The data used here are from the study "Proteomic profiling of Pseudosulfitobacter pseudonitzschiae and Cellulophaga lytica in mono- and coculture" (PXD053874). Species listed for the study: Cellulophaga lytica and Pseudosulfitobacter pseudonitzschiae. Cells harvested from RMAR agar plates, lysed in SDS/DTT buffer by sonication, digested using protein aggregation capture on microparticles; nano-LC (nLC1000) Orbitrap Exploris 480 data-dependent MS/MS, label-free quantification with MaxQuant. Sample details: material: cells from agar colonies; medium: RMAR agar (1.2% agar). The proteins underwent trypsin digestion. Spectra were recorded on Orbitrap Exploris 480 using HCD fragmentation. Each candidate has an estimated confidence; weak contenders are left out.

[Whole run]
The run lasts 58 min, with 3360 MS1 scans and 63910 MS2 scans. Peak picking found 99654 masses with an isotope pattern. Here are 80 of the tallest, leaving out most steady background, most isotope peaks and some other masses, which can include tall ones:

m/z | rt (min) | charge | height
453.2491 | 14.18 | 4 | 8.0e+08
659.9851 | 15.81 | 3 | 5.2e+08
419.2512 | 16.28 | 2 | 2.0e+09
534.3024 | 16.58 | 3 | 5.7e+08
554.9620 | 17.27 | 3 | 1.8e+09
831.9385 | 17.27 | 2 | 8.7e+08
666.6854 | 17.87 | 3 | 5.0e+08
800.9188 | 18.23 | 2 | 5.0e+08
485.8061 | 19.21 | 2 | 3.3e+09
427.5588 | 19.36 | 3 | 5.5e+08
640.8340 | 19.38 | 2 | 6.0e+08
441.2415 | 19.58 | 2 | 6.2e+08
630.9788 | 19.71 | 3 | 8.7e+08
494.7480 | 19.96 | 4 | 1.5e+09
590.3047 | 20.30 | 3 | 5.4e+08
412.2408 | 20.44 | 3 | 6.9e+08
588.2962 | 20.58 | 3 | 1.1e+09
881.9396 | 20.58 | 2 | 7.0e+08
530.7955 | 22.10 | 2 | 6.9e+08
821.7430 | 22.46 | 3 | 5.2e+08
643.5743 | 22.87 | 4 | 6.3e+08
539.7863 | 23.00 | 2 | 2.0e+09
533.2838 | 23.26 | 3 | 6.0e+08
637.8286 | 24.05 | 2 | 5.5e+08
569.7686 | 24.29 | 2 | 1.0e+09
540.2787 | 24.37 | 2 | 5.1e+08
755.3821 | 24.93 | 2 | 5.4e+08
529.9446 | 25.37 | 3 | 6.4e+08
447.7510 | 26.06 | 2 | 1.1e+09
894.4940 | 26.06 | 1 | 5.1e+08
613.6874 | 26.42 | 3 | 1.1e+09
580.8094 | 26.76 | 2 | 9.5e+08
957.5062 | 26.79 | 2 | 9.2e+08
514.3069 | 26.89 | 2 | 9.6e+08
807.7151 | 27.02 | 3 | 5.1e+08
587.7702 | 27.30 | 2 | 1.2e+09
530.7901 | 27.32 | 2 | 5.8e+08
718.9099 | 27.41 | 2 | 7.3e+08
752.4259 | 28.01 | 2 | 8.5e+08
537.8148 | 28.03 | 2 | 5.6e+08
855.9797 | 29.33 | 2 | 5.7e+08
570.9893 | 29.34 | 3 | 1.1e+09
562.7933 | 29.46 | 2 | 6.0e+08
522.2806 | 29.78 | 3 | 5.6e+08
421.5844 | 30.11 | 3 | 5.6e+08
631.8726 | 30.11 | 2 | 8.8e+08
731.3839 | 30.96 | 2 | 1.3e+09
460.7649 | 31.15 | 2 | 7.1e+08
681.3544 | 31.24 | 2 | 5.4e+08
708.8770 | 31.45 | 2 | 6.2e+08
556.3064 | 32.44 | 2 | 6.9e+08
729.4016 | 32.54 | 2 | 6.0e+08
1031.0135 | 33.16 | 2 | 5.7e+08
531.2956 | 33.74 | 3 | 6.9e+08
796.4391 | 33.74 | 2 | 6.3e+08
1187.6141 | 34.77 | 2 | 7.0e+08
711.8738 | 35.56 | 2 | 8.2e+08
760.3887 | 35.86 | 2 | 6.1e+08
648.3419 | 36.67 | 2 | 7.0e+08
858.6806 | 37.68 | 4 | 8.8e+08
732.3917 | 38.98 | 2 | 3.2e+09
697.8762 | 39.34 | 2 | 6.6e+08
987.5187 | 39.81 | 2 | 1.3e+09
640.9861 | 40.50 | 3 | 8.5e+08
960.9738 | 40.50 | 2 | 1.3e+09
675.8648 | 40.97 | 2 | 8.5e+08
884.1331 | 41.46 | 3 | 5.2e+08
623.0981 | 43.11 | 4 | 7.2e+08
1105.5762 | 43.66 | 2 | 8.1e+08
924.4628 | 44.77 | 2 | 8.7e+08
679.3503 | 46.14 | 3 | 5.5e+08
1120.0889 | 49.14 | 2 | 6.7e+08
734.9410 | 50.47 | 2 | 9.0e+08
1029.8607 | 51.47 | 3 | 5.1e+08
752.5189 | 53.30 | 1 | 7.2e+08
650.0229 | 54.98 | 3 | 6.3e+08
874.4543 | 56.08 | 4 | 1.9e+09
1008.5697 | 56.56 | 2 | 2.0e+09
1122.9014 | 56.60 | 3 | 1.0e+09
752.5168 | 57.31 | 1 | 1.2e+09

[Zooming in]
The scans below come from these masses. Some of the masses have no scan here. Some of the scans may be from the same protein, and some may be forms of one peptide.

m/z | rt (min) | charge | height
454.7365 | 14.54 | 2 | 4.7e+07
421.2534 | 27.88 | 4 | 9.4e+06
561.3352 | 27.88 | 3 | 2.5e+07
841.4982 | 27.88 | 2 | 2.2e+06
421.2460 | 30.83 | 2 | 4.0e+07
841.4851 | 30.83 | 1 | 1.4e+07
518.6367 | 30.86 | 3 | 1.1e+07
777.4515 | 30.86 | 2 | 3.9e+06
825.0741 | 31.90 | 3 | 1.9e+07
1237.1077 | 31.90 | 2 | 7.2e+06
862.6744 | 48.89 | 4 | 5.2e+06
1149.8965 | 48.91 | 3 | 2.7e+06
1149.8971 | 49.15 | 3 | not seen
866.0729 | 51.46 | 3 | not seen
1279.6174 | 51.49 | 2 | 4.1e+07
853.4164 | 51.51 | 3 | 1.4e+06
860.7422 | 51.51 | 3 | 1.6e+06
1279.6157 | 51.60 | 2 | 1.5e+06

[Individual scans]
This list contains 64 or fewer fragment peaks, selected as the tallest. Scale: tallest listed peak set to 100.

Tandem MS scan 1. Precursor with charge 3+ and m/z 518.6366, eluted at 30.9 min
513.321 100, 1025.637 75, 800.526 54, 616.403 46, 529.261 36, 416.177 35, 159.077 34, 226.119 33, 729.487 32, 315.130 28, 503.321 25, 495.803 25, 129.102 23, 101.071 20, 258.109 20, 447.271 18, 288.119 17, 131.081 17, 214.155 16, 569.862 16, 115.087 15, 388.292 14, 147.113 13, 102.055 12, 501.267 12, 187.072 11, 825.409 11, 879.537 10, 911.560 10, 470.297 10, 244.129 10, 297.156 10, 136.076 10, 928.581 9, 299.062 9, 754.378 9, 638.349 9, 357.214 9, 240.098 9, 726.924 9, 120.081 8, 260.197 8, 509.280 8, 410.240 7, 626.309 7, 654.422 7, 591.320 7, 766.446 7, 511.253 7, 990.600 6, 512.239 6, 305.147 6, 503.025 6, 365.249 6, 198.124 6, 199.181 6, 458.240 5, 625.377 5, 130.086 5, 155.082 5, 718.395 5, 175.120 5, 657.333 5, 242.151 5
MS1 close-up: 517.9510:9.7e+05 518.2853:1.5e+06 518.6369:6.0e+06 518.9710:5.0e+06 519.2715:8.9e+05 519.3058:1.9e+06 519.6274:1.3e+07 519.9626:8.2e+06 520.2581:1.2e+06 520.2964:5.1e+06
Assignment: TGEQIPQALIDKIK
Chance of being right: 0.99
Protein: Dipeptidyl carboxypeptidase (Celly_2846, F0RBL3)
Explained peaks:
513.321 100 "y_9²⁺", 1025.637 75 "y_9", 800.526 54 "y_7", 616.403 46 "y_5", 529.261 36 "b_5", 416.177 35 "b_4", 159.077 34 "b_2", 226.119 33 "internal PQ", 729.487 32 "y_6", 315.130 28 "internal GEQ", 503.321 25 "y_4", 495.803 25 "?", 129.102 23 "y_1-H2O", 101.071 20 "Imm-Q", 258.109 20 "internal EQ", 447.271 18 "?", 288.119 17 "b_3", 131.081 17 "a_2", 214.155 16 "internal QI-CO", 569.862 16 "y_10²⁺", 115.087 15 "?", 388.292 14 "y_3", 147.113 13 "y_1", 102.055 12 "Imm-E", 501.267 12 "a_5", 187.072 11 "internal GE", 825.409 11 "b_8", 879.537 10 "?", 911.560 10 "y_8-NH3", 470.297 10 "internal LIDK", 244.129 10 "internal DK", 297.156 10 "internal PQA", 136.076 10 "?", 928.581 9 "y_8", 299.062 9 "?", 754.378 9 "b_7", 638.349 9 "internal PQALID", 357.214 9 "internal IDK", 240.098 9 "internal EQ-H2O", 726.924 9 "y_13²⁺", 120.081 8 "?", 260.197 8 "y_2", 509.280 8 "?", 410.240 7 "internal IPQA", 626.309 7 "b_6", 654.422 7 "?", 591.320 7 "?", 766.446 7 "?", 511.253 7 "b_5-H2O", 990.600 6 "?", 512.239 6 "b_5-NH3", 305.147 6 "?", 503.025 6 "?", 365.249 6 "y_6²⁺", 198.124 6 "internal PQ-CO", 199.181 6 "?", 458.240 5 "?", 625.377 5 "y_11-NH3²⁺", 130.086 5 "y_1-NH3", 155.082 5 "?", 718.395 5 "?", 175.120 5 "?", 657.333 5 "?", 242.151 5 "internal QI"

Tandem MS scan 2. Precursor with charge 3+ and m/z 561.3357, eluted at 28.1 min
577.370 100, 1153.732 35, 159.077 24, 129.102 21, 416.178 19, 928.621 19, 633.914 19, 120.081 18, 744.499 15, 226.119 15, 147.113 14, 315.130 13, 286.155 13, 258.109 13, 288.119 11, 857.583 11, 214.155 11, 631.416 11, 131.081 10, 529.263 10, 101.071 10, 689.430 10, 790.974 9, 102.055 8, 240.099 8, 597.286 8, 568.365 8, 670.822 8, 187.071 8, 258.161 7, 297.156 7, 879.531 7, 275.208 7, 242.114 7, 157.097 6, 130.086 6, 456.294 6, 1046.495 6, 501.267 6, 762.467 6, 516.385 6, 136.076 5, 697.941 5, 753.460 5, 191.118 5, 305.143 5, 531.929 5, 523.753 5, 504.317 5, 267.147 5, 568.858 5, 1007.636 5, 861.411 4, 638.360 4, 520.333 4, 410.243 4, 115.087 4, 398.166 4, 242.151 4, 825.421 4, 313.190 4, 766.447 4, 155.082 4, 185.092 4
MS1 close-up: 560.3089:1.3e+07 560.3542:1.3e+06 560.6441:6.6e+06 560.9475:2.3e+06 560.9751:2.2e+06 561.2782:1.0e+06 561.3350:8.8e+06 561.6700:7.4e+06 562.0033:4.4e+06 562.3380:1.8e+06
Relative to scan 1, the neutral mass is about 128.10 Da heavier. The peaks in common include that scan's b_2, b_3, b_4, b_5 and y_1. Shifted by that mass: that scan's y_3 to 516.385 (y_4 here), y_4 to 631.416 (y_5 here), y_5 to 744.499 (y_6 here), y_6 to 857.583 (y_7 here), y_7 to 928.621 (y_8 here).
Assignment: TGEQIPQALIDKIKK
Chance of being right: 0.99
Protein: Dipeptidyl carboxypeptidase (Celly_2846, F0RBL3)
Explained peaks:
577.370 100 "y_10²⁺", 1153.732 35 "y_10", 159.077 24 "b_2", 129.102 21 "y_1-H2O", 416.178 19 "b_4", 928.621 19 "y_8", 633.914 19 "y_11²⁺", 120.081 18 "?", 744.499 15 "y_6", 226.119 15 "internal PQ", 147.113 14 "y_1", 315.130 13 "internal GEQ", 286.155 13 "?", 258.109 13 "internal EQ", 288.119 11 "b_3", 857.583 11 "y_7", 214.155 11 "internal QI-CO", 631.416 11 "y_5", 131.081 10 "a_2", 529.263 10 "b_5", 101.071 10 "Imm-Q", 689.430 10 "y_12-NH3²⁺", 790.974 9 "y_14²⁺", 102.055 8 "Imm-E", 240.099 8 "internal EQ-H2O", 597.286 8 "?", 568.365 8 "y_10-H2O²⁺", 670.822 8 "?", 187.071 8 "internal GE", 258.161 7 "?", 297.156 7 "internal PQA", 879.531 7 "?", 275.208 7 "y_2", 242.114 7 "?", 157.097 6 "?", 130.086 6 "y_1-NH3", 456.294 6 "?", 1046.495 6 "?", 501.267 6 "a_5", 762.467 6 "y_13²⁺", 516.385 6 "y_4", 136.076 5 "?", 697.941 5 "y_12²⁺", 753.460 5 "y_13-H2O²⁺", 191.118 5 "?", 305.143 5 "?", 531.929 5 "?", 523.753 5 "?", 504.317 5 "?", 267.147 5 "?", 568.858 5 "y_10-NH3²⁺", 1007.636 5 "?", 861.411 4 "?", 638.360 4 "?", 520.333 4 "y_9-NH3²⁺", 410.243 4 "internal IPQA", 115.087 4 "?", 398.166 4 "b_4-H2O", 242.151 4 "internal QI", 825.421 4 "?", 313.190 4 "internal QAL", 766.447 4 "?", 155.082 4 "?", 185.092 4 "?"

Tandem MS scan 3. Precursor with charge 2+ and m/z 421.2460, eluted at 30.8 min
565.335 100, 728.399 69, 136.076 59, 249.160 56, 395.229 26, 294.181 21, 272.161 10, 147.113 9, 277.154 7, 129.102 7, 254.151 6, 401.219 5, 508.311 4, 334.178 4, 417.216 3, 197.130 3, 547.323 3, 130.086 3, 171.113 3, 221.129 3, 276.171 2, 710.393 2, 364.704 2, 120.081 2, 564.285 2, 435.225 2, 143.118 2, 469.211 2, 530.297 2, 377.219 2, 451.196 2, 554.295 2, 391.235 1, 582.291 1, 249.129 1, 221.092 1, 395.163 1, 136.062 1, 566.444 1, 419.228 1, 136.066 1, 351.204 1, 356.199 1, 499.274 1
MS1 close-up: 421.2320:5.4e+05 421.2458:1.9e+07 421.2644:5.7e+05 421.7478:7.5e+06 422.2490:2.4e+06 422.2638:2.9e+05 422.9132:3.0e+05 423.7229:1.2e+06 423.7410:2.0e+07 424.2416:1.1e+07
Assignment: LYGITFK
Chance of being right: 0.99
Protein: Dipeptidyl carboxypeptidase (Celly_2846, F0RBL3)
Explained peaks:
565.335 100 "y_5", 728.399 69 "y_6", 136.076 59 "Imm-Y", 249.160 56 "a_2", 395.229 26 "y_3", 294.181 21 "y_2", 272.161 10 "internal GIT", 147.113 9 "y_1", 277.154 7 "b_2", 129.102 7 "y_1-H2O", 254.151 6 "internal GIT-H2O", 401.219 5 "?", 508.311 4 "y_4", 334.178 4 "b_3", 417.216 3 "?", 197.130 3 "?", 547.323 3 "y_5-H2O", 130.086 3 "y_1-NH3", 171.113 3 "internal GI", 221.129 3 "?", 276.171 2 "y_2-H2O", 710.393 2 "y_6-H2O", 364.704 2 "y_6²⁺", 120.081 2 "Imm-F", 564.285 2 "?", 435.225 2 "internal YGIT", 143.118 2 "internal GI-CO", 469.211 2 "?", 530.297 2 "b_5-H2O", 377.219 2 "y_3-H2O", 451.196 2 "?", 554.295 2 "?", 391.235 1 "?", 582.291 1 "?", 249.129 1 "?", 221.092 1 "internal YG", 395.163 1 "?", 136.062 1 "?", 566.444 1 "?", 419.228 1 "internal GITF", 136.066 1 "?", 351.204 1 "?", 356.199 1 "?", 499.274 1 "?"

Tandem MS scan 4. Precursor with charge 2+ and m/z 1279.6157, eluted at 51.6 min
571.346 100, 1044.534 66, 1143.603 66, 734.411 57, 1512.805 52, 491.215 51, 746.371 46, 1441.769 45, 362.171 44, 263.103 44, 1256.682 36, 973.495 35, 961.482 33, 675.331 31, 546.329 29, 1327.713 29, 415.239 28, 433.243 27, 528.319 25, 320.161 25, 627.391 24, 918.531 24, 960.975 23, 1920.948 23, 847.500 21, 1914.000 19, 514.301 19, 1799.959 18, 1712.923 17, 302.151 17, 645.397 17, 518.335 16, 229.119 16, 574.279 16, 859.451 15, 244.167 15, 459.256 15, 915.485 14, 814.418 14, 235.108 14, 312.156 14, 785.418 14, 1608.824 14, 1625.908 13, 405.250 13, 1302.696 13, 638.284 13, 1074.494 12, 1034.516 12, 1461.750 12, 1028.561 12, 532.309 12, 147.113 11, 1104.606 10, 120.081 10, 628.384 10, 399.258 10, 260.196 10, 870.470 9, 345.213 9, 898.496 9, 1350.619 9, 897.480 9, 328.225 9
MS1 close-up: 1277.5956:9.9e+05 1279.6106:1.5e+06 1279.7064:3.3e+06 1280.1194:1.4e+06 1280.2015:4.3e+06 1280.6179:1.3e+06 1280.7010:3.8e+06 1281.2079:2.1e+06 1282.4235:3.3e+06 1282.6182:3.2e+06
Assignment: DFVEFPSQFNENWALYPDVLK
Chance of being right: 0.99
Protein: Dipeptidyl carboxypeptidase (Celly_2846, F0RBL3)
Explained peaks:
571.346 100 "y_5", 1044.534 66 "?", 1143.603 66 "?", 734.411 57 "y_6", 1512.805 52 "?", 491.215 51 "b_4", 746.371 46 "?", 1441.769 45 "?", 362.171 44 "b_3", 263.103 44 "b_2", 1256.682 36 "?", 973.495 35 "?", 961.482 33 "y_16²⁺ M+1", 675.331 31 "?", 546.329 29 "?", 1327.713 29 "?", 415.239 28 "?", 433.243 27 "?", 528.319 25 "?", 320.161 25 "?", 627.391 24 "?", 918.531 24 "y_8", 960.975 23 "y_16²⁺", 1920.948 23 "y_16", 847.500 21 "y_7", 1914.000 19 "?", 514.301 19 "?", 1799.959 18 "?", 1712.923 17 "?", 302.151 17 "?", 645.397 17 "?", 518.335 16 "?", 229.119 16 "?", 574.279 16 "?", 859.451 15 "?", 244.167 15 "?", 459.256 15 "?", 915.485 14 "?", 814.418 14 "?", 235.108 14 "a_2", 312.156 14 "internal PDV", 785.418 14 "?", 1608.824 14 "y_13", 1625.908 13 "?", 405.250 13 "?", 1302.696 13 "?", 638.284 13 "b_5", 1074.494 12 "?", 1034.516 12 "y_17²⁺", 1461.750 12 "y_12", 1028.561 12 "?", 532.309 12 "?", 147.113 11 "y_1", 1104.606 10 "y_9", 120.081 10 "Imm-F", 628.384 10 "?", 399.258 10 "?", 260.196 10 "y_2", 870.470 9 "?", 345.213 9 "?", 898.496 9 "?", 1350.619 9 "?", 897.480 9 "?", 328.225 9 "?"
Likely interfering peptide: FATILVNSSLANAIVANIATDNTPK/2 at m/z 1279.70, with y_2 244.167, b_3 320.161, y_3 345.213, b_4 433.243, y_4 459.256, b_5 546.329, b_6 645.397, y_6 675.331, y_7 746.371, y_8 859.451, y_9 973.495, y_10 1044.534, y_11 1143.603, y_12 1256.682, y_14 1441.769, y_15 1512.805, y_17 1712.923, y_18 1799.959, y_19 1914.000

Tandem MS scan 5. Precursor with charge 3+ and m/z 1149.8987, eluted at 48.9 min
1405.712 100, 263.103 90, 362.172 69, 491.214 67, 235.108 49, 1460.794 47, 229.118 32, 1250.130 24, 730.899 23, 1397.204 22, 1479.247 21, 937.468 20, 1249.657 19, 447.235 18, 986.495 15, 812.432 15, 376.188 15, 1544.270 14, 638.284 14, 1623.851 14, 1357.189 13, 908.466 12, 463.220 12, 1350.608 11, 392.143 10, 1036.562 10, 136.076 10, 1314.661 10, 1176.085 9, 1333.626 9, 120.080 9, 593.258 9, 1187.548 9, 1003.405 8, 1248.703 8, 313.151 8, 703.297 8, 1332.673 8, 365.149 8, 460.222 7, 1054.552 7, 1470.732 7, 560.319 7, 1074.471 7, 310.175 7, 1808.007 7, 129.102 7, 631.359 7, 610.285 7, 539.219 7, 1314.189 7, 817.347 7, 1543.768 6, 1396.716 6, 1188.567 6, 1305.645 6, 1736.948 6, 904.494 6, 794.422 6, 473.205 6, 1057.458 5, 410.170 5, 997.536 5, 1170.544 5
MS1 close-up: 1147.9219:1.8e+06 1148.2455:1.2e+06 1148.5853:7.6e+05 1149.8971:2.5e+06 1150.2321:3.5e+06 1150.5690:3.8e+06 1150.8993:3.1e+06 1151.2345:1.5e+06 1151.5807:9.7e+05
Compared with scan 4, this peptide measures about 889.46 Da heavier. The peaks in common include that scan's b_2, b_3, b_4 and b_5. Moved by the same mass, divided by the ion's charge: scan 4's y_1 to 1036.562 (y_8 here), y_5 to 1460.794 (y_12 here), y_6 to 1623.851 (y_13 here), y_7 to 1736.948 (y_14 here), y_16²⁺ to 1405.712 (y_23²⁺ here).
Assignment: DFVEFPSQFNENWALYPDVLKNYALHYK
Chance of being right: 0.99
Protein: Dipeptidyl carboxypeptidase (Celly_2846, F0RBL3)
Explained peaks:
1405.712 100 "y_23²⁺", 263.103 90 "b_2", 362.172 69 "b_3", 491.214 67 "b_4", 235.108 49 "a_2", 1460.794 47 "y_12", 229.118 32 "internal VE", 1250.130 24 "?", 730.899 23 "y_12²⁺", 1397.204 22 "y_23-NH3²⁺", 1479.247 21 "y_24²⁺", 937.468 20 "?", 1249.657 19 "?", 447.235 18 "y_3", 986.495 15 "?", 812.432 15 "y_13²⁺", 376.188 15 "internal FVE", 1544.270 14 "y_25²⁺ M+1", 638.284 14 "b_5", 1623.851 14 "y_13", 1357.189 13 "y_22²⁺", 908.466 12 "y_7", 463.220 12 "a_4", 1350.608 11 "?", 392.143 10 "?", 1036.562 10 "y_8", 136.076 10 "Imm-Y", 1314.661 10 "?", 1176.085 9 "y_19²⁺", 1333.626 9 "?", 120.080 9 "Imm-F", 593.258 9 "?", 1187.548 9 "?", 1003.405 8 "?", 1248.703 8 "y_10", 313.151 8 "internal PSQ", 703.297 8 "?", 1332.673 8 "?", 365.149 8 "?", 460.222 7 "internal FPSQ", 1054.552 7 "y_17²⁺", 1470.732 7 "y_24-NH3²⁺", 560.319 7 "y_4", 1074.471 7 "?", 310.175 7 "y_2", 1808.007 7 "?", 129.102 7 "y_1-H2O", 631.359 7 "y_5", 610.285 7 "a_5", 539.219 7 "?", 1314.189 7 "?", 817.347 7 "?", 1543.768 6 "y_25²⁺", 1396.716 6 "y_23-H2O²⁺", 1188.567 6 "?", 1305.645 6 "?", 1736.948 6 "y_14", 904.494 6 "y_15²⁺", 794.422 6 "y_6", 473.205 6 "b_4-H2O", 1057.458 5 "?", 410.170 5 "?", 997.536 5 "y_16²⁺", 1170.544 5 "?"

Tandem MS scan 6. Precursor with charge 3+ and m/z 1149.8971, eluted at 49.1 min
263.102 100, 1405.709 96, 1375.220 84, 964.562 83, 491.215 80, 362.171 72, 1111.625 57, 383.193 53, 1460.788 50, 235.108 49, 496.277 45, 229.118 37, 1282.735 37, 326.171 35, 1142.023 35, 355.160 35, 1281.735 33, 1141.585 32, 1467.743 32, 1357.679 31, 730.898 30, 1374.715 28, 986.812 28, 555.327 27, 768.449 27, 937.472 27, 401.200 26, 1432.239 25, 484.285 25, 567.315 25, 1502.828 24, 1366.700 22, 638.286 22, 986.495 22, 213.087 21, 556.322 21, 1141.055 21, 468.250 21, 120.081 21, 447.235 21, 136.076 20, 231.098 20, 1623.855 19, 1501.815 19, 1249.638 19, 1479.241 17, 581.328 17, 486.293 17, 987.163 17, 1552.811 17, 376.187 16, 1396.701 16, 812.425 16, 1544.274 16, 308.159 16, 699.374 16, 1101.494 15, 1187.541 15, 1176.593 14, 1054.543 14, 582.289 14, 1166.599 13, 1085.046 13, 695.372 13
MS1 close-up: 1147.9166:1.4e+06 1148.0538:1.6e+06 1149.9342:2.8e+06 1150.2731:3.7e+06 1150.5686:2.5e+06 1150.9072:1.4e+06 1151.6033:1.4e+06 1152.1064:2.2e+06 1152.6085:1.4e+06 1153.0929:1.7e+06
Same precursor as scan 5 and at about the same time. Shared peaks include scan 5's y_3, y_12, y_12²⁺, y_13, y_13²⁺, y_17²⁺, y_23²⁺ and y_24²⁺.
Assignment: DFVEFPSQFNENWALYPDVLKNYALHYK
Chance of being right: 0.90
Protein: Dipeptidyl carboxypeptidase (Celly_2846, F0RBL3)
Explained peaks:
263.102 100 "b_2", 1405.709 96 "y_23²⁺", 1375.220 84 "?", 964.562 83 "?", 491.215 80 "b_4", 362.171 72 "b_3", 1111.625 57 "?", 383.193 53 "?", 1460.788 50 "y_12", 235.108 49 "a_2", 496.277 45 "?", 229.118 37 "?", 1282.735 37 "?", 326.171 35 "?", 1142.023 35 "?", 355.160 35 "?", 1281.735 33 "?", 1141.585 32 "?", 1467.743 32 "?", 1357.679 31 "?", 730.898 30 "y_12²⁺", 1374.715 28 "?", 986.812 28 "?", 555.327 27 "?", 768.449 27 "?", 937.472 27 "?", 401.200 26 "?", 1432.239 25 "?", 484.285 25 "?", 567.315 25 "?", 1502.828 24 "?", 1366.700 22 "?", 638.286 22 "b_5", 986.495 22 "?", 213.087 21 "?", 556.322 21 "?", 1141.055 21 "?", 468.250 21 "?", 120.081 21 "Imm-F", 447.235 21 "y_3", 136.076 20 "Imm-Y", 231.098 20 "?", 1623.855 19 "y_13", 1501.815 19 "?", 1249.638 19 "y_20²⁺", 1479.241 17 "y_24²⁺", 581.328 17 "?", 486.293 17 "?", 987.163 17 "?", 1552.811 17 "?", 376.187 16 "internal FVE", 1396.701 16 "y_23-H2O²⁺", 812.425 16 "y_13²⁺", 1544.274 16 "?", 308.159 16 "?", 699.374 16 "?", 1101.494 15 "?", 1187.541 15 "?", 1176.593 14 "?", 1054.543 14 "y_17²⁺", 582.289 14 "?", 1166.599 13 "?", 1085.046 13 "?", 695.372 13 "?"

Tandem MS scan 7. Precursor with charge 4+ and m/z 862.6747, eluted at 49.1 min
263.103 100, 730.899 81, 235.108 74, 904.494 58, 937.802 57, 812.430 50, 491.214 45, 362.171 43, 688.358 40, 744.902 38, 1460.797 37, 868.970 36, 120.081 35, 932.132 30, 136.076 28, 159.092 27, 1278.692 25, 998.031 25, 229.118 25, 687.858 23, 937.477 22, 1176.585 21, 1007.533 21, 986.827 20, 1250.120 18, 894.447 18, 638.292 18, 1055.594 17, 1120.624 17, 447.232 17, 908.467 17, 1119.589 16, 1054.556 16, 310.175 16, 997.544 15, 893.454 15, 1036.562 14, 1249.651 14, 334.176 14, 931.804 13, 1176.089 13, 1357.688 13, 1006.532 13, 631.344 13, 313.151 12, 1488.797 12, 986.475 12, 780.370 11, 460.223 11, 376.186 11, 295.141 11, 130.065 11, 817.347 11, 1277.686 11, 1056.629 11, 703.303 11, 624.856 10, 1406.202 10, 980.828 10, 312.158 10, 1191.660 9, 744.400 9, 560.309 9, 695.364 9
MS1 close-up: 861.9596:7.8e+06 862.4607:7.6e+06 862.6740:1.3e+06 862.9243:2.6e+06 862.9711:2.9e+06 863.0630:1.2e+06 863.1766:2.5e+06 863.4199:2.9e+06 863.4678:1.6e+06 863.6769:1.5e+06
Same neutral mass as scan 6, in a different charge state and at about the same time. Recurring here: scan 6's b_4, b_5, y_3, y_12, y_12²⁺, y_13²⁺, y_17²⁺ and y_20²⁺.
Assignment: DFVEFPSQFNENWALYPDVLKNYALHYK
Chance of being right: 0.99
Protein: Dipeptidyl carboxypeptidase (Celly_2846, F0RBL3)
Explained peaks:
263.103 100 "b_2", 730.899 81 "y_12²⁺", 235.108 74 "a_2", 904.494 58 "y_15²⁺", 937.802 57 "?", 812.430 50 "y_13²⁺", 491.214 45 "b_4", 362.171 43 "b_3", 688.358 40 "?", 744.902 38 "?", 1460.797 37 "y_12", 868.970 36 "y_14²⁺", 120.081 35 "Imm-F", 932.132 30 "?", 136.076 28 "Imm-Y", 159.092 27 "Imm-W", 1278.692 25 "?", 998.031 25 "?", 229.118 25 "internal VE", 687.858 23 "?", 937.477 22 "y_23³⁺", 1176.585 21 "y_19²⁺ M+1", 1007.533 21 "?", 986.827 20 "?", 1250.120 18 "?", 894.447 18 "?", 638.292 18 "b_5", 1055.594 17 "?", 1120.624 17 "?", 447.232 17 "y_3", 908.467 17 "y_7", 1119.589 16 "?", 1054.556 16 "y_17²⁺", 310.175 16 "y_2", 997.544 15 "y_16²⁺", 893.454 15 "?", 1036.562 14 "y_8", 1249.651 14 "y_20²⁺", 334.176 14 "a_3", 931.804 13 "?", 1176.089 13 "y_19²⁺", 1357.688 13 "?", 1006.532 13 "?", 631.344 13 "y_5", 313.151 12 "internal PSQ", 1488.797 12 "?", 986.475 12 "y_24³⁺", 780.370 11 "?", 460.223 11 "internal FPSQ", 376.186 11 "internal FVE", 295.141 11 "internal PSQ-H2O", 130.065 11 "?", 817.347 11 "?", 1277.686 11 "?", 1056.629 11 "?", 703.303 11 "internal PSQFNE", 624.856 10 "y_10²⁺", 1406.202 10 "?", 980.828 10 "?", 312.158 10 "internal PDV", 1191.660 9 "?", 744.400 9 "?", 560.309 9 "y_4", 695.364 9 "?"

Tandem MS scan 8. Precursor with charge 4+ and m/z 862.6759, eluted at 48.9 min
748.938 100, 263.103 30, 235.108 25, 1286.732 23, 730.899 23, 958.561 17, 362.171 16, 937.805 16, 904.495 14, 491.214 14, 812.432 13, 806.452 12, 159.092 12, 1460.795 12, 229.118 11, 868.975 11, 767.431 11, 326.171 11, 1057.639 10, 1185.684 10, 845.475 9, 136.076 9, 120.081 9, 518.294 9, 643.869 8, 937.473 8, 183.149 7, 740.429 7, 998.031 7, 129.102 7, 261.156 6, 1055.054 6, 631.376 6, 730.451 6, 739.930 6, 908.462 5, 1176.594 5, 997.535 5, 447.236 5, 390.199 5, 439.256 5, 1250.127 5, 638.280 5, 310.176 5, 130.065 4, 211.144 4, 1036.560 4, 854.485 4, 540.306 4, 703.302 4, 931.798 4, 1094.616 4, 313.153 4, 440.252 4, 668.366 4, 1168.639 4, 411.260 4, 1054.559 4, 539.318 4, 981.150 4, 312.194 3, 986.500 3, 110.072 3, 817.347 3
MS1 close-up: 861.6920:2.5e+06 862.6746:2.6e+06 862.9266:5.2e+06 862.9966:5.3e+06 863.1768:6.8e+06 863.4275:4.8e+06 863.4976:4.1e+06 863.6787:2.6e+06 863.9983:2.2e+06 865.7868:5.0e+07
The same neutral mass as scan 5, in a different charge state and at about the same time. The peaks in common include scan 5's y_7, y_8, y_12, y_12²⁺, y_13²⁺, y_15²⁺, y_16²⁺ and y_17²⁺.
Assignment: DFVEFPSQFNENWALYPDVLKNYALHYK
Chance of being right: 0.99
Protein: Dipeptidyl carboxypeptidase (Celly_2846, F0RBL3)
Explained peaks:
748.938 100 "?", 263.103 30 "b_2", 235.108 25 "a_2", 1286.732 23 "?", 730.899 23 "y_12²⁺", 958.561 17 "?", 362.171 16 "b_3", 937.805 16 "y_23³⁺ M+1", 904.495 14 "y_15²⁺", 491.214 14 "b_4", 812.432 13 "y_13²⁺", 806.452 12 "?", 159.092 12 "Imm-W", 1460.795 12 "y_12", 229.118 11 "?", 868.975 11 "y_14²⁺", 767.431 11 "?", 326.171 11 "?", 1057.639 10 "?", 1185.684 10 "?", 845.475 9 "?", 136.076 9 "Imm-Y", 120.081 9 "Imm-F", 518.294 9 "?", 643.869 8 "?", 937.473 8 "y_23³⁺", 183.149 7 "?", 740.429 7 "?", 998.031 7 "y_16²⁺ M+1", 129.102 7 "y_1-H2O", 261.156 6 "?", 1055.054 6 "y_17²⁺ M+1", 631.376 6 "?", 730.451 6 "?", 739.930 6 "?", 908.462 5 "y_7", 1176.594 5 "?", 997.535 5 "y_16²⁺", 447.236 5 "y_3", 390.199 5 "?", 439.256 5 "?", 1250.127 5 "?", 638.280 5 "b_5", 310.176 5 "y_2", 130.065 4 "?", 211.144 4 "?", 1036.560 4 "y_8", 854.485 4 "?", 540.306 4 "?", 703.302 4 "internal PSQFNE", 931.798 4 "?", 1094.616 4 "?", 313.153 4 "internal PSQ", 440.252 4 "?", 668.366 4 "?", 1168.639 4 "?", 411.260 4 "?", 1054.559 4 "y_17²⁺", 539.318 4 "?", 981.150 4 "?", 312.194 3 "?", 986.500 3 "y_24³⁺", 110.072 3 "Imm-H", 817.347 3 "?"

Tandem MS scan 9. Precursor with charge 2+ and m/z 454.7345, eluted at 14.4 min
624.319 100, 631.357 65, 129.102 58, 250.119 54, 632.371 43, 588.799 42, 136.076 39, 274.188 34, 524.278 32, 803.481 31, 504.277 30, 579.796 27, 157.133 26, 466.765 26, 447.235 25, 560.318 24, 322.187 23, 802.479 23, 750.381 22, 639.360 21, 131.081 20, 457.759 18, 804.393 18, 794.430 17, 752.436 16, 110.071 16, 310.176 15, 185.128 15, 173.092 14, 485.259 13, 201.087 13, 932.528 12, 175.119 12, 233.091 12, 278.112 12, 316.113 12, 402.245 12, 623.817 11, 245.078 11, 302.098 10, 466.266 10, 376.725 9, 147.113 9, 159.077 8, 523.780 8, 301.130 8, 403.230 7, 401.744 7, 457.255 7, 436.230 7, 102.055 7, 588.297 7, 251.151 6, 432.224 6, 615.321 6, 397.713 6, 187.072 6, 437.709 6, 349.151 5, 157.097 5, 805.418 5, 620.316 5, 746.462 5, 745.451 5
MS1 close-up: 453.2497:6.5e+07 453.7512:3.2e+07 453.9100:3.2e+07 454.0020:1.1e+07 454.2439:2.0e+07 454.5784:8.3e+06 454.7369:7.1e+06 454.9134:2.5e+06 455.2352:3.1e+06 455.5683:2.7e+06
Compared with scan 7, this peptide measures about 2539.22 Da lighter. Shared peaks include scan 7's y_2, y_3, y_4 and y_5.
Assignment: NYALHYK
Chance of being right: 0.99
Protein: Dipeptidyl carboxypeptidase (Celly_2846, F0RBL3)
Explained peaks:
624.319 100 "?", 631.357 65 "y_5", 129.102 58 "y_1-H2O", 250.119 54 "a_2", 632.371 43 "?", 588.799 42 "?", 136.076 39 "Imm-Y", 274.188 34 "?", 524.278 32 "?", 803.481 31 "?", 504.277 30 "?", 579.796 27 "?", 157.133 26 "?", 466.765 26 "?", 447.235 25 "y_3", 560.318 24 "y_4", 322.187 23 "internal ALH", 802.479 23 "?", 750.381 22 "?", 639.360 21 "?", 131.081 20 "?", 457.759 18 "?", 804.393 18 "?", 794.430 17 "?", 752.436 16 "?", 110.071 16 "Imm-H", 310.176 15 "y_2", 185.128 15 "?", 173.092 14 "?", 485.259 13 "?", 201.087 13 "?", 932.528 12 "?", 175.119 12 "?", 233.091 12 "?", 278.112 12 "b_2", 316.113 12 "?", 402.245 12 "?", 623.817 11 "?", 245.078 11 "?", 302.098 10 "?", 466.266 10 "?", 376.725 9 "?", 147.113 9 "y_1", 159.077 8 "?", 523.780 8 "?", 301.130 8 "?", 403.230 7 "?", 401.744 7 "?", 457.255 7 "?", 436.230 7 "?", 102.055 7 "?", 588.297 7 "?", 251.151 6 "?", 432.224 6 "?", 615.321 6 "?", 397.713 6 "y_6²⁺", 187.072 6 "?", 437.709 6 "?", 349.151 5 "b_3", 157.097 5 "?", 805.418 5 "?", 620.316 5 "?", 746.462 5 "?", 745.451 5 "?"
Likely interfering peptide: IAEDEGIKTEVR/3 at m/z 453.91, with y_1 175.119, b_2 185.128, y_2 274.188, y_3 403.230, y_4 504.277, y_5 632.371, y_6 745.451, y_7 802.479

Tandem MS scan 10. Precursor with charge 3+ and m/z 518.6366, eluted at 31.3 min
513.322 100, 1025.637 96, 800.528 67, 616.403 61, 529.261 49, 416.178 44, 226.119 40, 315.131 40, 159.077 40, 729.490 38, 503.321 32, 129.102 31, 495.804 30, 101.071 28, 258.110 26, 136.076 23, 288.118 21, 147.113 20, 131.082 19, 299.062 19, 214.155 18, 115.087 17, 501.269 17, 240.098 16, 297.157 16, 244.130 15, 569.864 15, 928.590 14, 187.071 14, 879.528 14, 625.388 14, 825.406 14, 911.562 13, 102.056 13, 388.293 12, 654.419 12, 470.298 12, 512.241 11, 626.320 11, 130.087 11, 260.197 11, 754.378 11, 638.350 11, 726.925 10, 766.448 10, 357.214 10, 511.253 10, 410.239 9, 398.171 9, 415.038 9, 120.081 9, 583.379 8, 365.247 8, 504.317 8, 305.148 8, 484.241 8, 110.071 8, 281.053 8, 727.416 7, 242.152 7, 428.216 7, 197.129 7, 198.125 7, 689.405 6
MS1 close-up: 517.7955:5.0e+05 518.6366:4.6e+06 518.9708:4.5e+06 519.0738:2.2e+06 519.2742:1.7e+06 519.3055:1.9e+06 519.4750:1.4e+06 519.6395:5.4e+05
Same precursor as scan 1 and at about the same time. Shared peaks include that scan's y_6, y_6²⁺, y_7, y_8, y_9, y_9²⁺, y_10²⁺ and y_13²⁺.
Assignment: TGEQIPQALIDKIK
Chance of being right: 0.99
Protein: Dipeptidyl carboxypeptidase (Celly_2846, F0RBL3)
Explained peaks:
513.322 100 "y_9²⁺", 1025.637 96 "y_9", 800.528 67 "y_7", 616.403 61 "y_5", 529.261 49 "b_5", 416.178 44 "b_4", 226.119 40 "internal PQ", 315.131 40 "internal GEQ", 159.077 40 "b_2", 729.490 38 "y_6", 503.321 32 "y_4", 129.102 31 "y_1-H2O", 495.804 30 "?", 101.071 28 "Imm-Q", 258.110 26 "internal EQ", 136.076 23 "?", 288.118 21 "b_3", 147.113 20 "y_1", 131.082 19 "a_2", 299.062 19 "?", 214.155 18 "internal QI-CO", 115.087 17 "?", 501.269 17 "a_5", 240.098 16 "internal EQ-H2O", 297.157 16 "internal PQA", 244.130 15 "internal DK", 569.864 15 "y_10²⁺", 928.590 14 "y_8", 187.071 14 "internal GE", 879.528 14 "?", 625.388 14 "y_11-NH3²⁺", 825.406 14 "b_8", 911.562 13 "y_8-NH3", 102.056 13 "Imm-E", 388.293 12 "y_3", 654.419 12 "?", 470.298 12 "internal LIDK", 512.241 11 "b_5-NH3", 626.320 11 "b_6", 130.087 11 "y_1-NH3", 260.197 11 "y_2", 754.378 11 "b_7", 638.350 11 "internal PQALID", 726.925 10 "y_13²⁺", 766.448 10 "?", 357.214 10 "internal IDK", 511.253 10 "b_5-H2O", 410.239 9 "internal IPQA", 398.171 9 "b_4-H2O", 415.038 9 "?", 120.081 9 "?", 583.379 8 "?", 365.247 8 "y_6²⁺", 504.317 8 "y_9-H2O²⁺", 305.148 8 "?", 484.241 8 "?", 110.071 8 "?", 281.053 8 "?", 727.416 7 "?", 242.152 7 "internal QI", 428.216 7 "internal GEQI", 197.129 7 "?", 198.125 7 "internal PQ-CO", 689.405 6 "y_12-H2O²⁺"

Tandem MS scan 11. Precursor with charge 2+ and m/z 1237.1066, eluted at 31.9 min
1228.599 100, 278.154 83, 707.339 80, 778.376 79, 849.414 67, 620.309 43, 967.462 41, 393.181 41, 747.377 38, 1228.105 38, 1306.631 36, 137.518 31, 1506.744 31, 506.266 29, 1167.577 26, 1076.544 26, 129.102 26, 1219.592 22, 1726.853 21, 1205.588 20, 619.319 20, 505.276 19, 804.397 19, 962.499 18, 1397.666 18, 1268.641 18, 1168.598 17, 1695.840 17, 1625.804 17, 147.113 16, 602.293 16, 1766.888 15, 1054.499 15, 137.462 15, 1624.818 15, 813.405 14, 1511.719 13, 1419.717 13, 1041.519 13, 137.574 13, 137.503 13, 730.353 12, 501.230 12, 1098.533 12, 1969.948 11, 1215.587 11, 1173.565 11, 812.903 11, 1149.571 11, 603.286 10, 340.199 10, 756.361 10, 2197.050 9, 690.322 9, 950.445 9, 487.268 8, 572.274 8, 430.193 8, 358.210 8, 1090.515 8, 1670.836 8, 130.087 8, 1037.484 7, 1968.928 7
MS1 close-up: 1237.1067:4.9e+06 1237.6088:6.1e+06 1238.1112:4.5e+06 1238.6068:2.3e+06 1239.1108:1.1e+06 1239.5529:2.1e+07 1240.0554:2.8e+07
Assignment: KAGTFNQGYSLTENLAASNLDMK
Chance of being right: 0.99
Protein: Dipeptidyl carboxypeptidase (Celly_2846, F0RBL3)
Explained peaks:
1228.599 100 "parent-NH3²⁺", 278.154 83 "y_2", 707.339 80 "y_6", 778.376 79 "y_7", 849.414 67 "y_8", 620.309 43 "y_5", 967.462 41 "b_9", 393.181 41 "y_3", 747.377 38 "b_7", 1228.105 38 "parent-H2O²⁺", 1306.631 36 "y_12", 137.518 31 "?", 1506.744 31 "y_14", 506.266 29 "y_4", 1167.577 26 "b_11", 1076.544 26 "y_10", 129.102 26 "y_1-H2O", 1219.592 22 "?", 1726.853 21 "y_16", 1205.588 20 "y_11", 619.319 20 "b_6", 505.276 19 "b_5", 804.397 19 "b_8", 962.499 18 "y_9", 1397.666 18 "b_13", 1268.641 18 "b_12", 1168.598 17 "?", 1695.840 17 "b_16", 1625.804 17 "?", 147.113 16 "y_1", 602.293 16 "b_6-NH3", 1766.888 15 "b_17", 1054.499 15 "b_10", 137.462 15 "?", 1624.818 15 "b_15", 813.405 14 "b_15²⁺ M+1", 1511.719 13 "b_14", 1419.717 13 "y_13", 1041.519 13 "?", 137.574 13 "?", 137.503 13 "?", 730.353 12 "b_7-NH3", 501.230 12 "?", 1098.533 12 "b_21²⁺", 1969.948 11 "?", 1215.587 11 "?", 1173.565 11 "?", 812.903 11 "b_15²⁺", 1149.571 11 "b_11-H2O", 603.286 10 "y_11²⁺", 340.199 10 "b_4-H2O", 756.361 10 "b_14²⁺", 2197.050 9 "?", 690.322 9 "y_6-NH3", 950.445 9 "b_9-NH3", 487.268 8 "b_5-H2O", 572.274 8 "?", 430.193 8 "internal SNLD", 358.210 8 "b_4", 1090.515 8 "?", 1670.836 8 "?", 130.087 8 "y_1-NH3", 1037.484 7 "b_10-NH3", 1968.928 7 "y_18"

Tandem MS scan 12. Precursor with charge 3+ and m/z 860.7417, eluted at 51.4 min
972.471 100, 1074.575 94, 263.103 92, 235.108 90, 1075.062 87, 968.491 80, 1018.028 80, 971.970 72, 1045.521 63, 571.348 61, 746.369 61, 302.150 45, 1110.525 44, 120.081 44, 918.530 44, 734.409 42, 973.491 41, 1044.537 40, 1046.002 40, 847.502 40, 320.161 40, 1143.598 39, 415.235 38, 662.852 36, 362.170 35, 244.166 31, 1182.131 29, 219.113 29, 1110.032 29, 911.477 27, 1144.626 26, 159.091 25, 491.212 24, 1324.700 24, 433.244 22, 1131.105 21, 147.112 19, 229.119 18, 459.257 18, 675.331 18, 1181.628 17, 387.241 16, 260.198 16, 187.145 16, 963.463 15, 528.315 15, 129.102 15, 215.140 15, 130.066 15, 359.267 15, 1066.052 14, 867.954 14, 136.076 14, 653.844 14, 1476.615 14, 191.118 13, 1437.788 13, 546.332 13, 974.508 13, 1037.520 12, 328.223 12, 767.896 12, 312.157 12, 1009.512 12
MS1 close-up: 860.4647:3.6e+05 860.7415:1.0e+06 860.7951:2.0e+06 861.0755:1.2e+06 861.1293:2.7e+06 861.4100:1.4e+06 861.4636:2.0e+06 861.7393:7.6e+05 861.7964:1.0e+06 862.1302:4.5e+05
Against scan 4, the neutral mass is about 21.99 Da heavier. Shared peaks include that scan's b_3, b_4, y_1, y_2, y_5, y_6, y_7 and y_8. Moved by the same mass, divided by the ion's charge: scan 4's y_16²⁺ to 971.970, y_17²⁺ to 1045.521.
Assignment: DFVEFPSQFNENWALYPDVLK + a sodium ion in place of a proton (+21.982 Da) (site open)
Chance of being right: 0.90
Protein: Dipeptidyl carboxypeptidase (Celly_2846, F0RBL3)
Explained peaks:
972.471 100 "y_16²⁺ M+1", 1074.575 94 "?", 263.103 92 "b_2", 235.108 90 "a_2", 1075.062 87 "?", 968.491 80 "?", 1018.028 80 "?", 971.970 72 "y_16²⁺", 1045.521 63 "y_17²⁺", 571.348 61 "y_5", 746.369 61 "?", 302.150 45 "?", 1110.525 44 "y_18²⁺ M+1", 120.081 44 "Imm-F", 918.530 44 "y_8", 734.409 42 "y_6", 973.491 41 "?", 1044.537 40 "?", 1046.002 40 "?", 847.502 40 "y_7", 320.161 40 "?", 1143.598 39 "?", 415.235 38 "?", 662.852 36 "?", 362.170 35 "b_3", 244.166 31 "?", 1182.131 29 "?", 219.113 29 "?", 1110.032 29 "y_18²⁺", 911.477 27 "?", 1144.626 26 "?", 159.091 25 "Imm-W", 491.212 24 "b_4", 1324.700 24 "?", 433.244 22 "?", 1131.105 21 "?", 147.112 19 "y_1", 229.119 18 "?", 459.257 18 "?", 675.331 18 "?", 1181.628 17 "?", 387.241 16 "?", 260.198 16 "y_2", 187.145 16 "?", 963.463 15 "y_16-NH3²⁺", 528.315 15 "?", 129.102 15 "y_1-H2O", 215.140 15 "?", 130.066 15 "?", 359.267 15 "y_3", 1066.052 14 "?", 867.954 14 "?", 136.076 14 "Imm-Y", 653.844 14 "?", 1476.615 14 "b_12", 191.118 13 "?", 1437.788 13 "?", 546.332 13 "?", 974.508 13 "?", 1037.520 12 "?", 328.223 12 "?", 767.896 12 "?", 312.157 12 "internal PDV", 1009.512 12 "?"

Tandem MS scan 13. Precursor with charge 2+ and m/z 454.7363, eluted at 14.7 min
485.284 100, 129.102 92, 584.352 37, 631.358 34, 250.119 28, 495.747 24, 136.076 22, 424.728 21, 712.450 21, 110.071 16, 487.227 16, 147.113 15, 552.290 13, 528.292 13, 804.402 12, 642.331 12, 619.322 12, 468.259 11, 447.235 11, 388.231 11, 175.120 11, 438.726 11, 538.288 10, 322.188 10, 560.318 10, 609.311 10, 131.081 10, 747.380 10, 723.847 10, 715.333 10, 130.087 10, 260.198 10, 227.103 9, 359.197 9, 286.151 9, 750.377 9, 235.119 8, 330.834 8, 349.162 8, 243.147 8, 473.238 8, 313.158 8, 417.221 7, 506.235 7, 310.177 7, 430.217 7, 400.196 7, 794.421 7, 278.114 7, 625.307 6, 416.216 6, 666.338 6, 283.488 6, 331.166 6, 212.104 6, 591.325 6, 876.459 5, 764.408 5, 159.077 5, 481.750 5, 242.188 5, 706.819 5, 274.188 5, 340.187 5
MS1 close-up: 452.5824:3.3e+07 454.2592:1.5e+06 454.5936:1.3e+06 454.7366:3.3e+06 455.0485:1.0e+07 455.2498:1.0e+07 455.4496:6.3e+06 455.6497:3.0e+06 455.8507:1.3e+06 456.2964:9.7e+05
The same precursor as scan 9 and at about the same time. Recurring here: scan 9's b_2, y_1, y_2, y_3, y_4 and y_5.
Assignment: NYALHYK
Chance of being right: 0.99
Protein: Dipeptidyl carboxypeptidase (Celly_2846, F0RBL3)
Explained peaks:
485.284 100 "?", 129.102 92 "y_1-H2O", 584.352 37 "?", 631.358 34 "y_5", 250.119 28 "a_2", 495.747 24 "?", 136.076 22 "Imm-Y", 424.728 21 "?", 712.450 21 "?", 110.071 16 "Imm-H", 487.227 16 "?", 147.113 15 "y_1", 552.290 13 "?", 528.292 13 "?", 804.402 12 "?", 642.331 12 "?", 619.322 12 "?", 468.259 11 "?", 447.235 11 "y_3", 388.231 11 "?", 175.120 11 "?", 438.726 11 "?", 538.288 10 "?", 322.188 10 "internal ALH", 560.318 10 "y_4", 609.311 10 "?", 131.081 10 "?", 747.380 10 "?", 723.847 10 "?", 715.333 10 "?", 130.087 10 "y_1-NH3", 260.198 10 "?", 227.103 9 "?", 359.197 9 "?", 286.151 9 "?", 750.377 9 "?", 235.119 8 "?", 330.834 8 "?", 349.162 8 "?", 243.147 8 "?", 473.238 8 "?", 313.158 8 "?", 417.221 7 "?", 506.235 7 "?", 310.177 7 "y_2", 430.217 7 "?", 400.196 7 "?", 794.421 7 "y_6", 278.114 7 "b_2", 625.307 6 "?", 416.216 6 "?", 666.338 6 "?", 283.488 6 "?", 331.166 6 "?", 212.104 6 "?", 591.325 6 "?", 876.459 5 "?", 764.408 5 "?", 159.077 5 "?", 481.750 5 "?", 242.188 5 "?", 706.819 5 "?", 274.188 5 "?", 340.187 5 "?"

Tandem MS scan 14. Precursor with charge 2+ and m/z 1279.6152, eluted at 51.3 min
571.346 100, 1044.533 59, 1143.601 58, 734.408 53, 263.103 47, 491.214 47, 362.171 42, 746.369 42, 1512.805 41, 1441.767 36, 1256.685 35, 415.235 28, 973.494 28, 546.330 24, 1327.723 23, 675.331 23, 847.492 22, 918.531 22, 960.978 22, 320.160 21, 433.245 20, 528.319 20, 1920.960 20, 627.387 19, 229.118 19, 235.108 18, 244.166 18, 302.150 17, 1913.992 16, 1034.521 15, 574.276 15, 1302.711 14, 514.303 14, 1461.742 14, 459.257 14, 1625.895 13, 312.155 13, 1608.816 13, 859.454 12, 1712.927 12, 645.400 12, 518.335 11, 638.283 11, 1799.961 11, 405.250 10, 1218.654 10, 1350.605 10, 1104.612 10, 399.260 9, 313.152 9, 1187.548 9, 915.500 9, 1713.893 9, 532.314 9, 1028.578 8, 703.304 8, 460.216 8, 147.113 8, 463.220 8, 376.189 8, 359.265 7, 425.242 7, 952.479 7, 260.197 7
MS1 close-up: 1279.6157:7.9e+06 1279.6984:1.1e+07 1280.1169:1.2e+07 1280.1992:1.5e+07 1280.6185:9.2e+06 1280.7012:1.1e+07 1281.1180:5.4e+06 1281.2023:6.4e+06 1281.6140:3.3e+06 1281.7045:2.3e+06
Same precursor as scan 4 and at about the same time. Shared peaks include that scan's y_7, y_8, y_9, y_12, y_13, y_16, y_16²⁺ and y_17²⁺.
Assignment: DFVEFPSQFNENWALYPDVLK
Chance of being right: 0.99
Protein: Dipeptidyl carboxypeptidase (Celly_2846, F0RBL3)
Explained peaks:
571.346 100 "y_5", 1044.533 59 "?", 1143.601 58 "?", 734.408 53 "y_6", 263.103 47 "b_2", 491.214 47 "b_4", 362.171 42 "b_3", 746.369 42 "?", 1512.805 41 "?", 1441.767 36 "?", 1256.685 35 "?", 415.235 28 "?", 973.494 28 "?", 546.330 24 "?", 1327.723 23 "?", 675.331 23 "?", 847.492 22 "y_7", 918.531 22 "y_8", 960.978 22 "y_16²⁺", 320.160 21 "?", 433.245 20 "?", 528.319 20 "?", 1920.960 20 "y_16", 627.387 19 "?", 229.118 19 "?", 235.108 18 "a_2", 244.166 18 "?", 302.150 17 "?", 1913.992 16 "?", 1034.521 15 "y_17²⁺", 574.276 15 "?", 1302.711 14 "?", 514.303 14 "?", 1461.742 14 "y_12", 459.257 14 "?", 1625.895 13 "?", 312.155 13 "internal PDV", 1608.816 13 "y_13", 859.454 12 "?", 1712.927 12 "?", 645.400 12 "?", 518.335 11 "?", 638.283 11 "b_5", 1799.961 11 "?", 405.250 10 "?", 1218.654 10 "y_10", 1350.605 10 "?", 1104.612 10 "y_9", 399.260 9 "?", 313.152 9 "internal PSQ", 1187.548 9 "?", 915.500 9 "?", 1713.893 9 "?", 532.314 9 "?", 1028.578 8 "?", 703.304 8 "internal PSQFNE", 460.216 8 "internal FPSQ", 147.113 8 "y_1", 463.220 8 "a_4", 376.189 8 "internal FVE", 359.265 7 "y_3", 425.242 7 "internal PDVL", 952.479 7 "?", 260.197 7 "y_2"
Likely interfering peptide: FATILVNSSLANAIVANIATDNTPK/2 at m/z 1279.70, with y_2 244.166, b_3 320.160, b_4 433.245, y_4 459.257, b_5 546.330, b_6 645.400, y_6 675.331, y_7 746.369, y_8 859.454, y_9 973.494, y_10 1044.533, y_11 1143.601, y_12 1256.685, b_13 1302.711, y_13 1327.723, y_14 1441.767, y_15 1512.805, y_16 1625.895, y_17 1712.927, y_18 1799.961, y_19 1913.992

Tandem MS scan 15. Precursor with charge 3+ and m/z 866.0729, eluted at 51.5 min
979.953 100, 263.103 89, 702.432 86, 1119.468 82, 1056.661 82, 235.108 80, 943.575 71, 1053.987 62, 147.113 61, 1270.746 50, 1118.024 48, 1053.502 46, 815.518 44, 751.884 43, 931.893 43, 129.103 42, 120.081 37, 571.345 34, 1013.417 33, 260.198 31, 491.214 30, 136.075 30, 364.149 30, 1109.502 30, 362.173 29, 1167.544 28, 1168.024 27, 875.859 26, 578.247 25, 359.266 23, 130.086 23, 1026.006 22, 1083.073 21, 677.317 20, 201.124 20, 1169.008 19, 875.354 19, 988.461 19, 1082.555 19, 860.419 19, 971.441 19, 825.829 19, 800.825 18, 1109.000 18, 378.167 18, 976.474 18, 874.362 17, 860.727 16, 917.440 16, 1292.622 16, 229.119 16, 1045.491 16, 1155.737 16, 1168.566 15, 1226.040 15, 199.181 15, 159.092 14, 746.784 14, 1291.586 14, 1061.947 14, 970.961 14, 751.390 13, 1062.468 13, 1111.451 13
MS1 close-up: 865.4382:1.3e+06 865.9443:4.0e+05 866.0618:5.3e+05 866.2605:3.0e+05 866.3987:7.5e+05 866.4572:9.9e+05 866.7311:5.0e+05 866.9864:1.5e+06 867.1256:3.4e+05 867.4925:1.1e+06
Assignment: DFVEFPSQFNENWALYPDVLK with a potassium ion in place of a proton (+37.956 Da); the site is not settled
Chance of being right: 0.40
Protein: Dipeptidyl carboxypeptidase (Celly_2846, F0RBL3), if the peptide is right
Explained peaks:
979.953 100 "y_16²⁺", 263.103 89 "b_2", 702.432 86 "?", 1119.468 82 "?", 1056.661 82 "?", 235.108 80 "a_2", 943.575 71 "?", 1053.987 62 "?", 147.113 61 "y_1", 1270.746 50 "?", 1118.024 48 "y_18²⁺", 1053.502 46 "y_17²⁺", 815.518 44 "?", 751.884 43 "?", 931.893 43 "?", 129.103 42 "y_1-H2O", 120.081 37 "Imm-F", 571.345 34 "y_5", 1013.417 33 "?", 260.198 31 "y_2", 491.214 30 "b_4", 136.075 30 "Imm-Y", 364.149 30 "?", 1109.502 30 "y_18-NH3²⁺", 362.173 29 "b_3", 1167.544 28 "y_19²⁺", 1168.024 27 "?", 875.859 26 "?", 578.247 25 "?", 359.266 23 "y_3", 130.086 23 "y_1-NH3", 1026.006 22 "?", 1083.073 21 "?", 677.317 20 "?", 201.124 20 "?", 1169.008 19 "?", 875.354 19 "?", 988.461 19 "?", 1082.555 19 "?", 860.419 19 "?", 971.441 19 "y_16-NH3²⁺", 825.829 19 "?", 800.825 18 "?", 1109.000 18 "y_18-H2O²⁺", 378.167 18 "?", 976.474 18 "?", 874.362 17 "?", 860.727 16 "?", 917.440 16 "?", 1292.622 16 "?", 229.119 16 "?", 1045.491 16 "?", 1155.737 16 "?", 1168.566 15 "?", 1226.040 15 "?", 199.181 15 "?", 159.092 14 "Imm-W", 746.784 14 "?", 1291.586 14 "?", 1061.947 14 "?", 970.961 14 "y_16-H2O²⁺", 751.390 13 "?", 1062.468 13 "?", 1111.451 13 "?"

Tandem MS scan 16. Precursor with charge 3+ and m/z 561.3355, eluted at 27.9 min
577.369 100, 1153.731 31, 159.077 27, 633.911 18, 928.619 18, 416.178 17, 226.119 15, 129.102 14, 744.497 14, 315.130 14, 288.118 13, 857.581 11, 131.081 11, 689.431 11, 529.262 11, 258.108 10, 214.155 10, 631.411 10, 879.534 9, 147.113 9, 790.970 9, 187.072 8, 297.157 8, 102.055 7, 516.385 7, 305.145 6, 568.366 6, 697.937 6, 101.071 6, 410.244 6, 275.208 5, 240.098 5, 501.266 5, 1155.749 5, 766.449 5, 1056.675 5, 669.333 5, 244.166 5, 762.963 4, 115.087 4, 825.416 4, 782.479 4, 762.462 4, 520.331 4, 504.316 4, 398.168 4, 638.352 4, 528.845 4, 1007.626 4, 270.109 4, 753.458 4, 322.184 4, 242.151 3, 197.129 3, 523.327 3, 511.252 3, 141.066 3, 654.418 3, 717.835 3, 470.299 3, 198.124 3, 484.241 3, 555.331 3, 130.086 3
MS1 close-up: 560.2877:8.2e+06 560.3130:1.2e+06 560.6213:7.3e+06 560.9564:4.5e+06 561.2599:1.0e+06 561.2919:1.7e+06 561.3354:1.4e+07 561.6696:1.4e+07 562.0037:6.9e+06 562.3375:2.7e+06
The same precursor as scan 2 and at about the same time. Shared peaks include that scan's y_7, y_8, y_10, y_10²⁺, y_11²⁺, y_12²⁺, y_13²⁺ and y_14²⁺.
Assignment: TGEQIPQALIDKIKK
Chance of being right: 0.99
Protein: Dipeptidyl carboxypeptidase (Celly_2846, F0RBL3)
Explained peaks:
577.369 100 "y_10²⁺", 1153.731 31 "y_10", 159.077 27 "b_2", 633.911 18 "y_11²⁺", 928.619 18 "y_8", 416.178 17 "b_4", 226.119 15 "internal PQ", 129.102 14 "y_1-H2O", 744.497 14 "y_6", 315.130 14 "internal GEQ", 288.118 13 "b_3", 857.581 11 "y_7", 131.081 11 "a_2", 689.431 11 "y_12-NH3²⁺", 529.262 11 "b_5", 258.108 10 "internal EQ", 214.155 10 "internal QI-CO", 631.411 10 "y_5", 879.534 9 "?", 147.113 9 "y_1", 790.970 9 "y_14²⁺", 187.072 8 "internal GE", 297.157 8 "internal PQA", 102.055 7 "Imm-E", 516.385 7 "y_4", 305.145 6 "?", 568.366 6 "y_10-H2O²⁺", 697.937 6 "y_12²⁺", 101.071 6 "Imm-Q", 410.244 6 "?", 275.208 5 "y_2", 240.098 5 "internal EQ-H2O", 501.266 5 "a_5", 1155.749 5 "?", 766.449 5 "?", 1056.675 5 "y_9", 669.333 5 "?", 244.166 5 "?", 762.963 4 "y_13²⁺ M+1", 115.087 4 "?", 825.416 4 "b_8", 782.479 4 "?", 762.462 4 "y_13²⁺", 520.331 4 "y_9-NH3²⁺", 504.316 4 "?", 398.168 4 "b_4-H2O", 638.352 4 "internal PQALID", 528.845 4 "y_9²⁺", 1007.626 4 "?", 270.109 4 "b_3-H2O", 753.458 4 "y_13-H2O²⁺", 322.184 4 "?", 242.151 3 "internal QI", 197.129 3 "?", 523.327 3 "internal PQALI", 511.252 3 "b_5-H2O", 141.066 3 "b_2-H2O", 654.418 3 "?", 717.835 3 "?", 470.299 3 "internal LIDK", 198.124 3 "internal PQ-CO", 484.241 3 "?", 555.331 3 "parent-H2O³⁺", 130.086 3 "y_1-NH3"

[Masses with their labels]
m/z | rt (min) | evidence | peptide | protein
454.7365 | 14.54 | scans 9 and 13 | NYALHYK | Dipeptidyl carboxypeptidase (F0RBL3)
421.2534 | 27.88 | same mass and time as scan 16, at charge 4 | TGEQIPQALIDKIKK | Dipeptidyl carboxypeptidase (F0RBL3)
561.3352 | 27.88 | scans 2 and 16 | TGEQIPQALIDKIKK | Dipeptidyl carboxypeptidase (F0RBL3)
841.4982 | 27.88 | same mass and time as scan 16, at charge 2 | TGEQIPQALIDKIKK | Dipeptidyl carboxypeptidase (F0RBL3)
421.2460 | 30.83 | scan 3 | LYGITFK | Dipeptidyl carboxypeptidase (F0RBL3)
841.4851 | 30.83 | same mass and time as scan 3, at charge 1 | LYGITFK | Dipeptidyl carboxypeptidase (F0RBL3)
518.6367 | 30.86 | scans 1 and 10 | TGEQIPQALIDKIK | Dipeptidyl carboxypeptidase (F0RBL3)
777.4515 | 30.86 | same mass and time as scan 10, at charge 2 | TGEQIPQALIDKIK | Dipeptidyl carboxypeptidase (F0RBL3)
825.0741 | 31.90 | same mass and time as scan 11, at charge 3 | KAGTFNQGYSLTENLAASNLDMK | Dipeptidyl carboxypeptidase (F0RBL3)
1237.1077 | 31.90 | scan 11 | KAGTFNQGYSLTENLAASNLDMK | Dipeptidyl carboxypeptidase (F0RBL3)
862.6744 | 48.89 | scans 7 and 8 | DFVEFPSQFNENWALYPDVLKNYALHYK | Dipeptidyl carboxypeptidase (F0RBL3)
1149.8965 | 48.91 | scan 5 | DFVEFPSQFNENWALYPDVLKNYALHYK | Dipeptidyl carboxypeptidase (F0RBL3)
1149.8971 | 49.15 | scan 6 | DFVEFPSQFNENWALYPDVLKNYALHYK | Dipeptidyl carboxypeptidase (F0RBL3)
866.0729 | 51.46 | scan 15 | DFVEFPSQFNENWALYPDVLK and a potassium ion in place of a proton (+37.956 Da), position not fixed by the fragments (only a guess) | Dipeptidyl carboxypeptidase (F0RBL3), if the peptide is right
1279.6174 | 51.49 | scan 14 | DFVEFPSQFNENWALYPDVLK | Dipeptidyl carboxypeptidase (F0RBL3)
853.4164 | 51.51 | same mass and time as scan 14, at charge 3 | DFVEFPSQFNENWALYPDVLK | Dipeptidyl carboxypeptidase (F0RBL3)
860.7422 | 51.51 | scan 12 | DFVEFPSQFNENWALYPDVLK and a sodium ion in place of a proton (+21.982 Da), position not fixed by the fragments | Dipeptidyl carboxypeptidase (F0RBL3)
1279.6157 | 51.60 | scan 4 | DFVEFPSQFNENWALYPDVLK | Dipeptidyl carboxypeptidase (F0RBL3)

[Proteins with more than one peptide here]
- Scans 1, 2, 3, 4, 5, 6, 7, 8, 9, 10, 11, 12, 13, 14 and 16: 7 peptides of Dipeptidyl carboxypeptidase (Celly_2846, F0RBL3). These scans cover residues 403-409 and 522-586 of its 707 residues. Scan 15 may belong here too.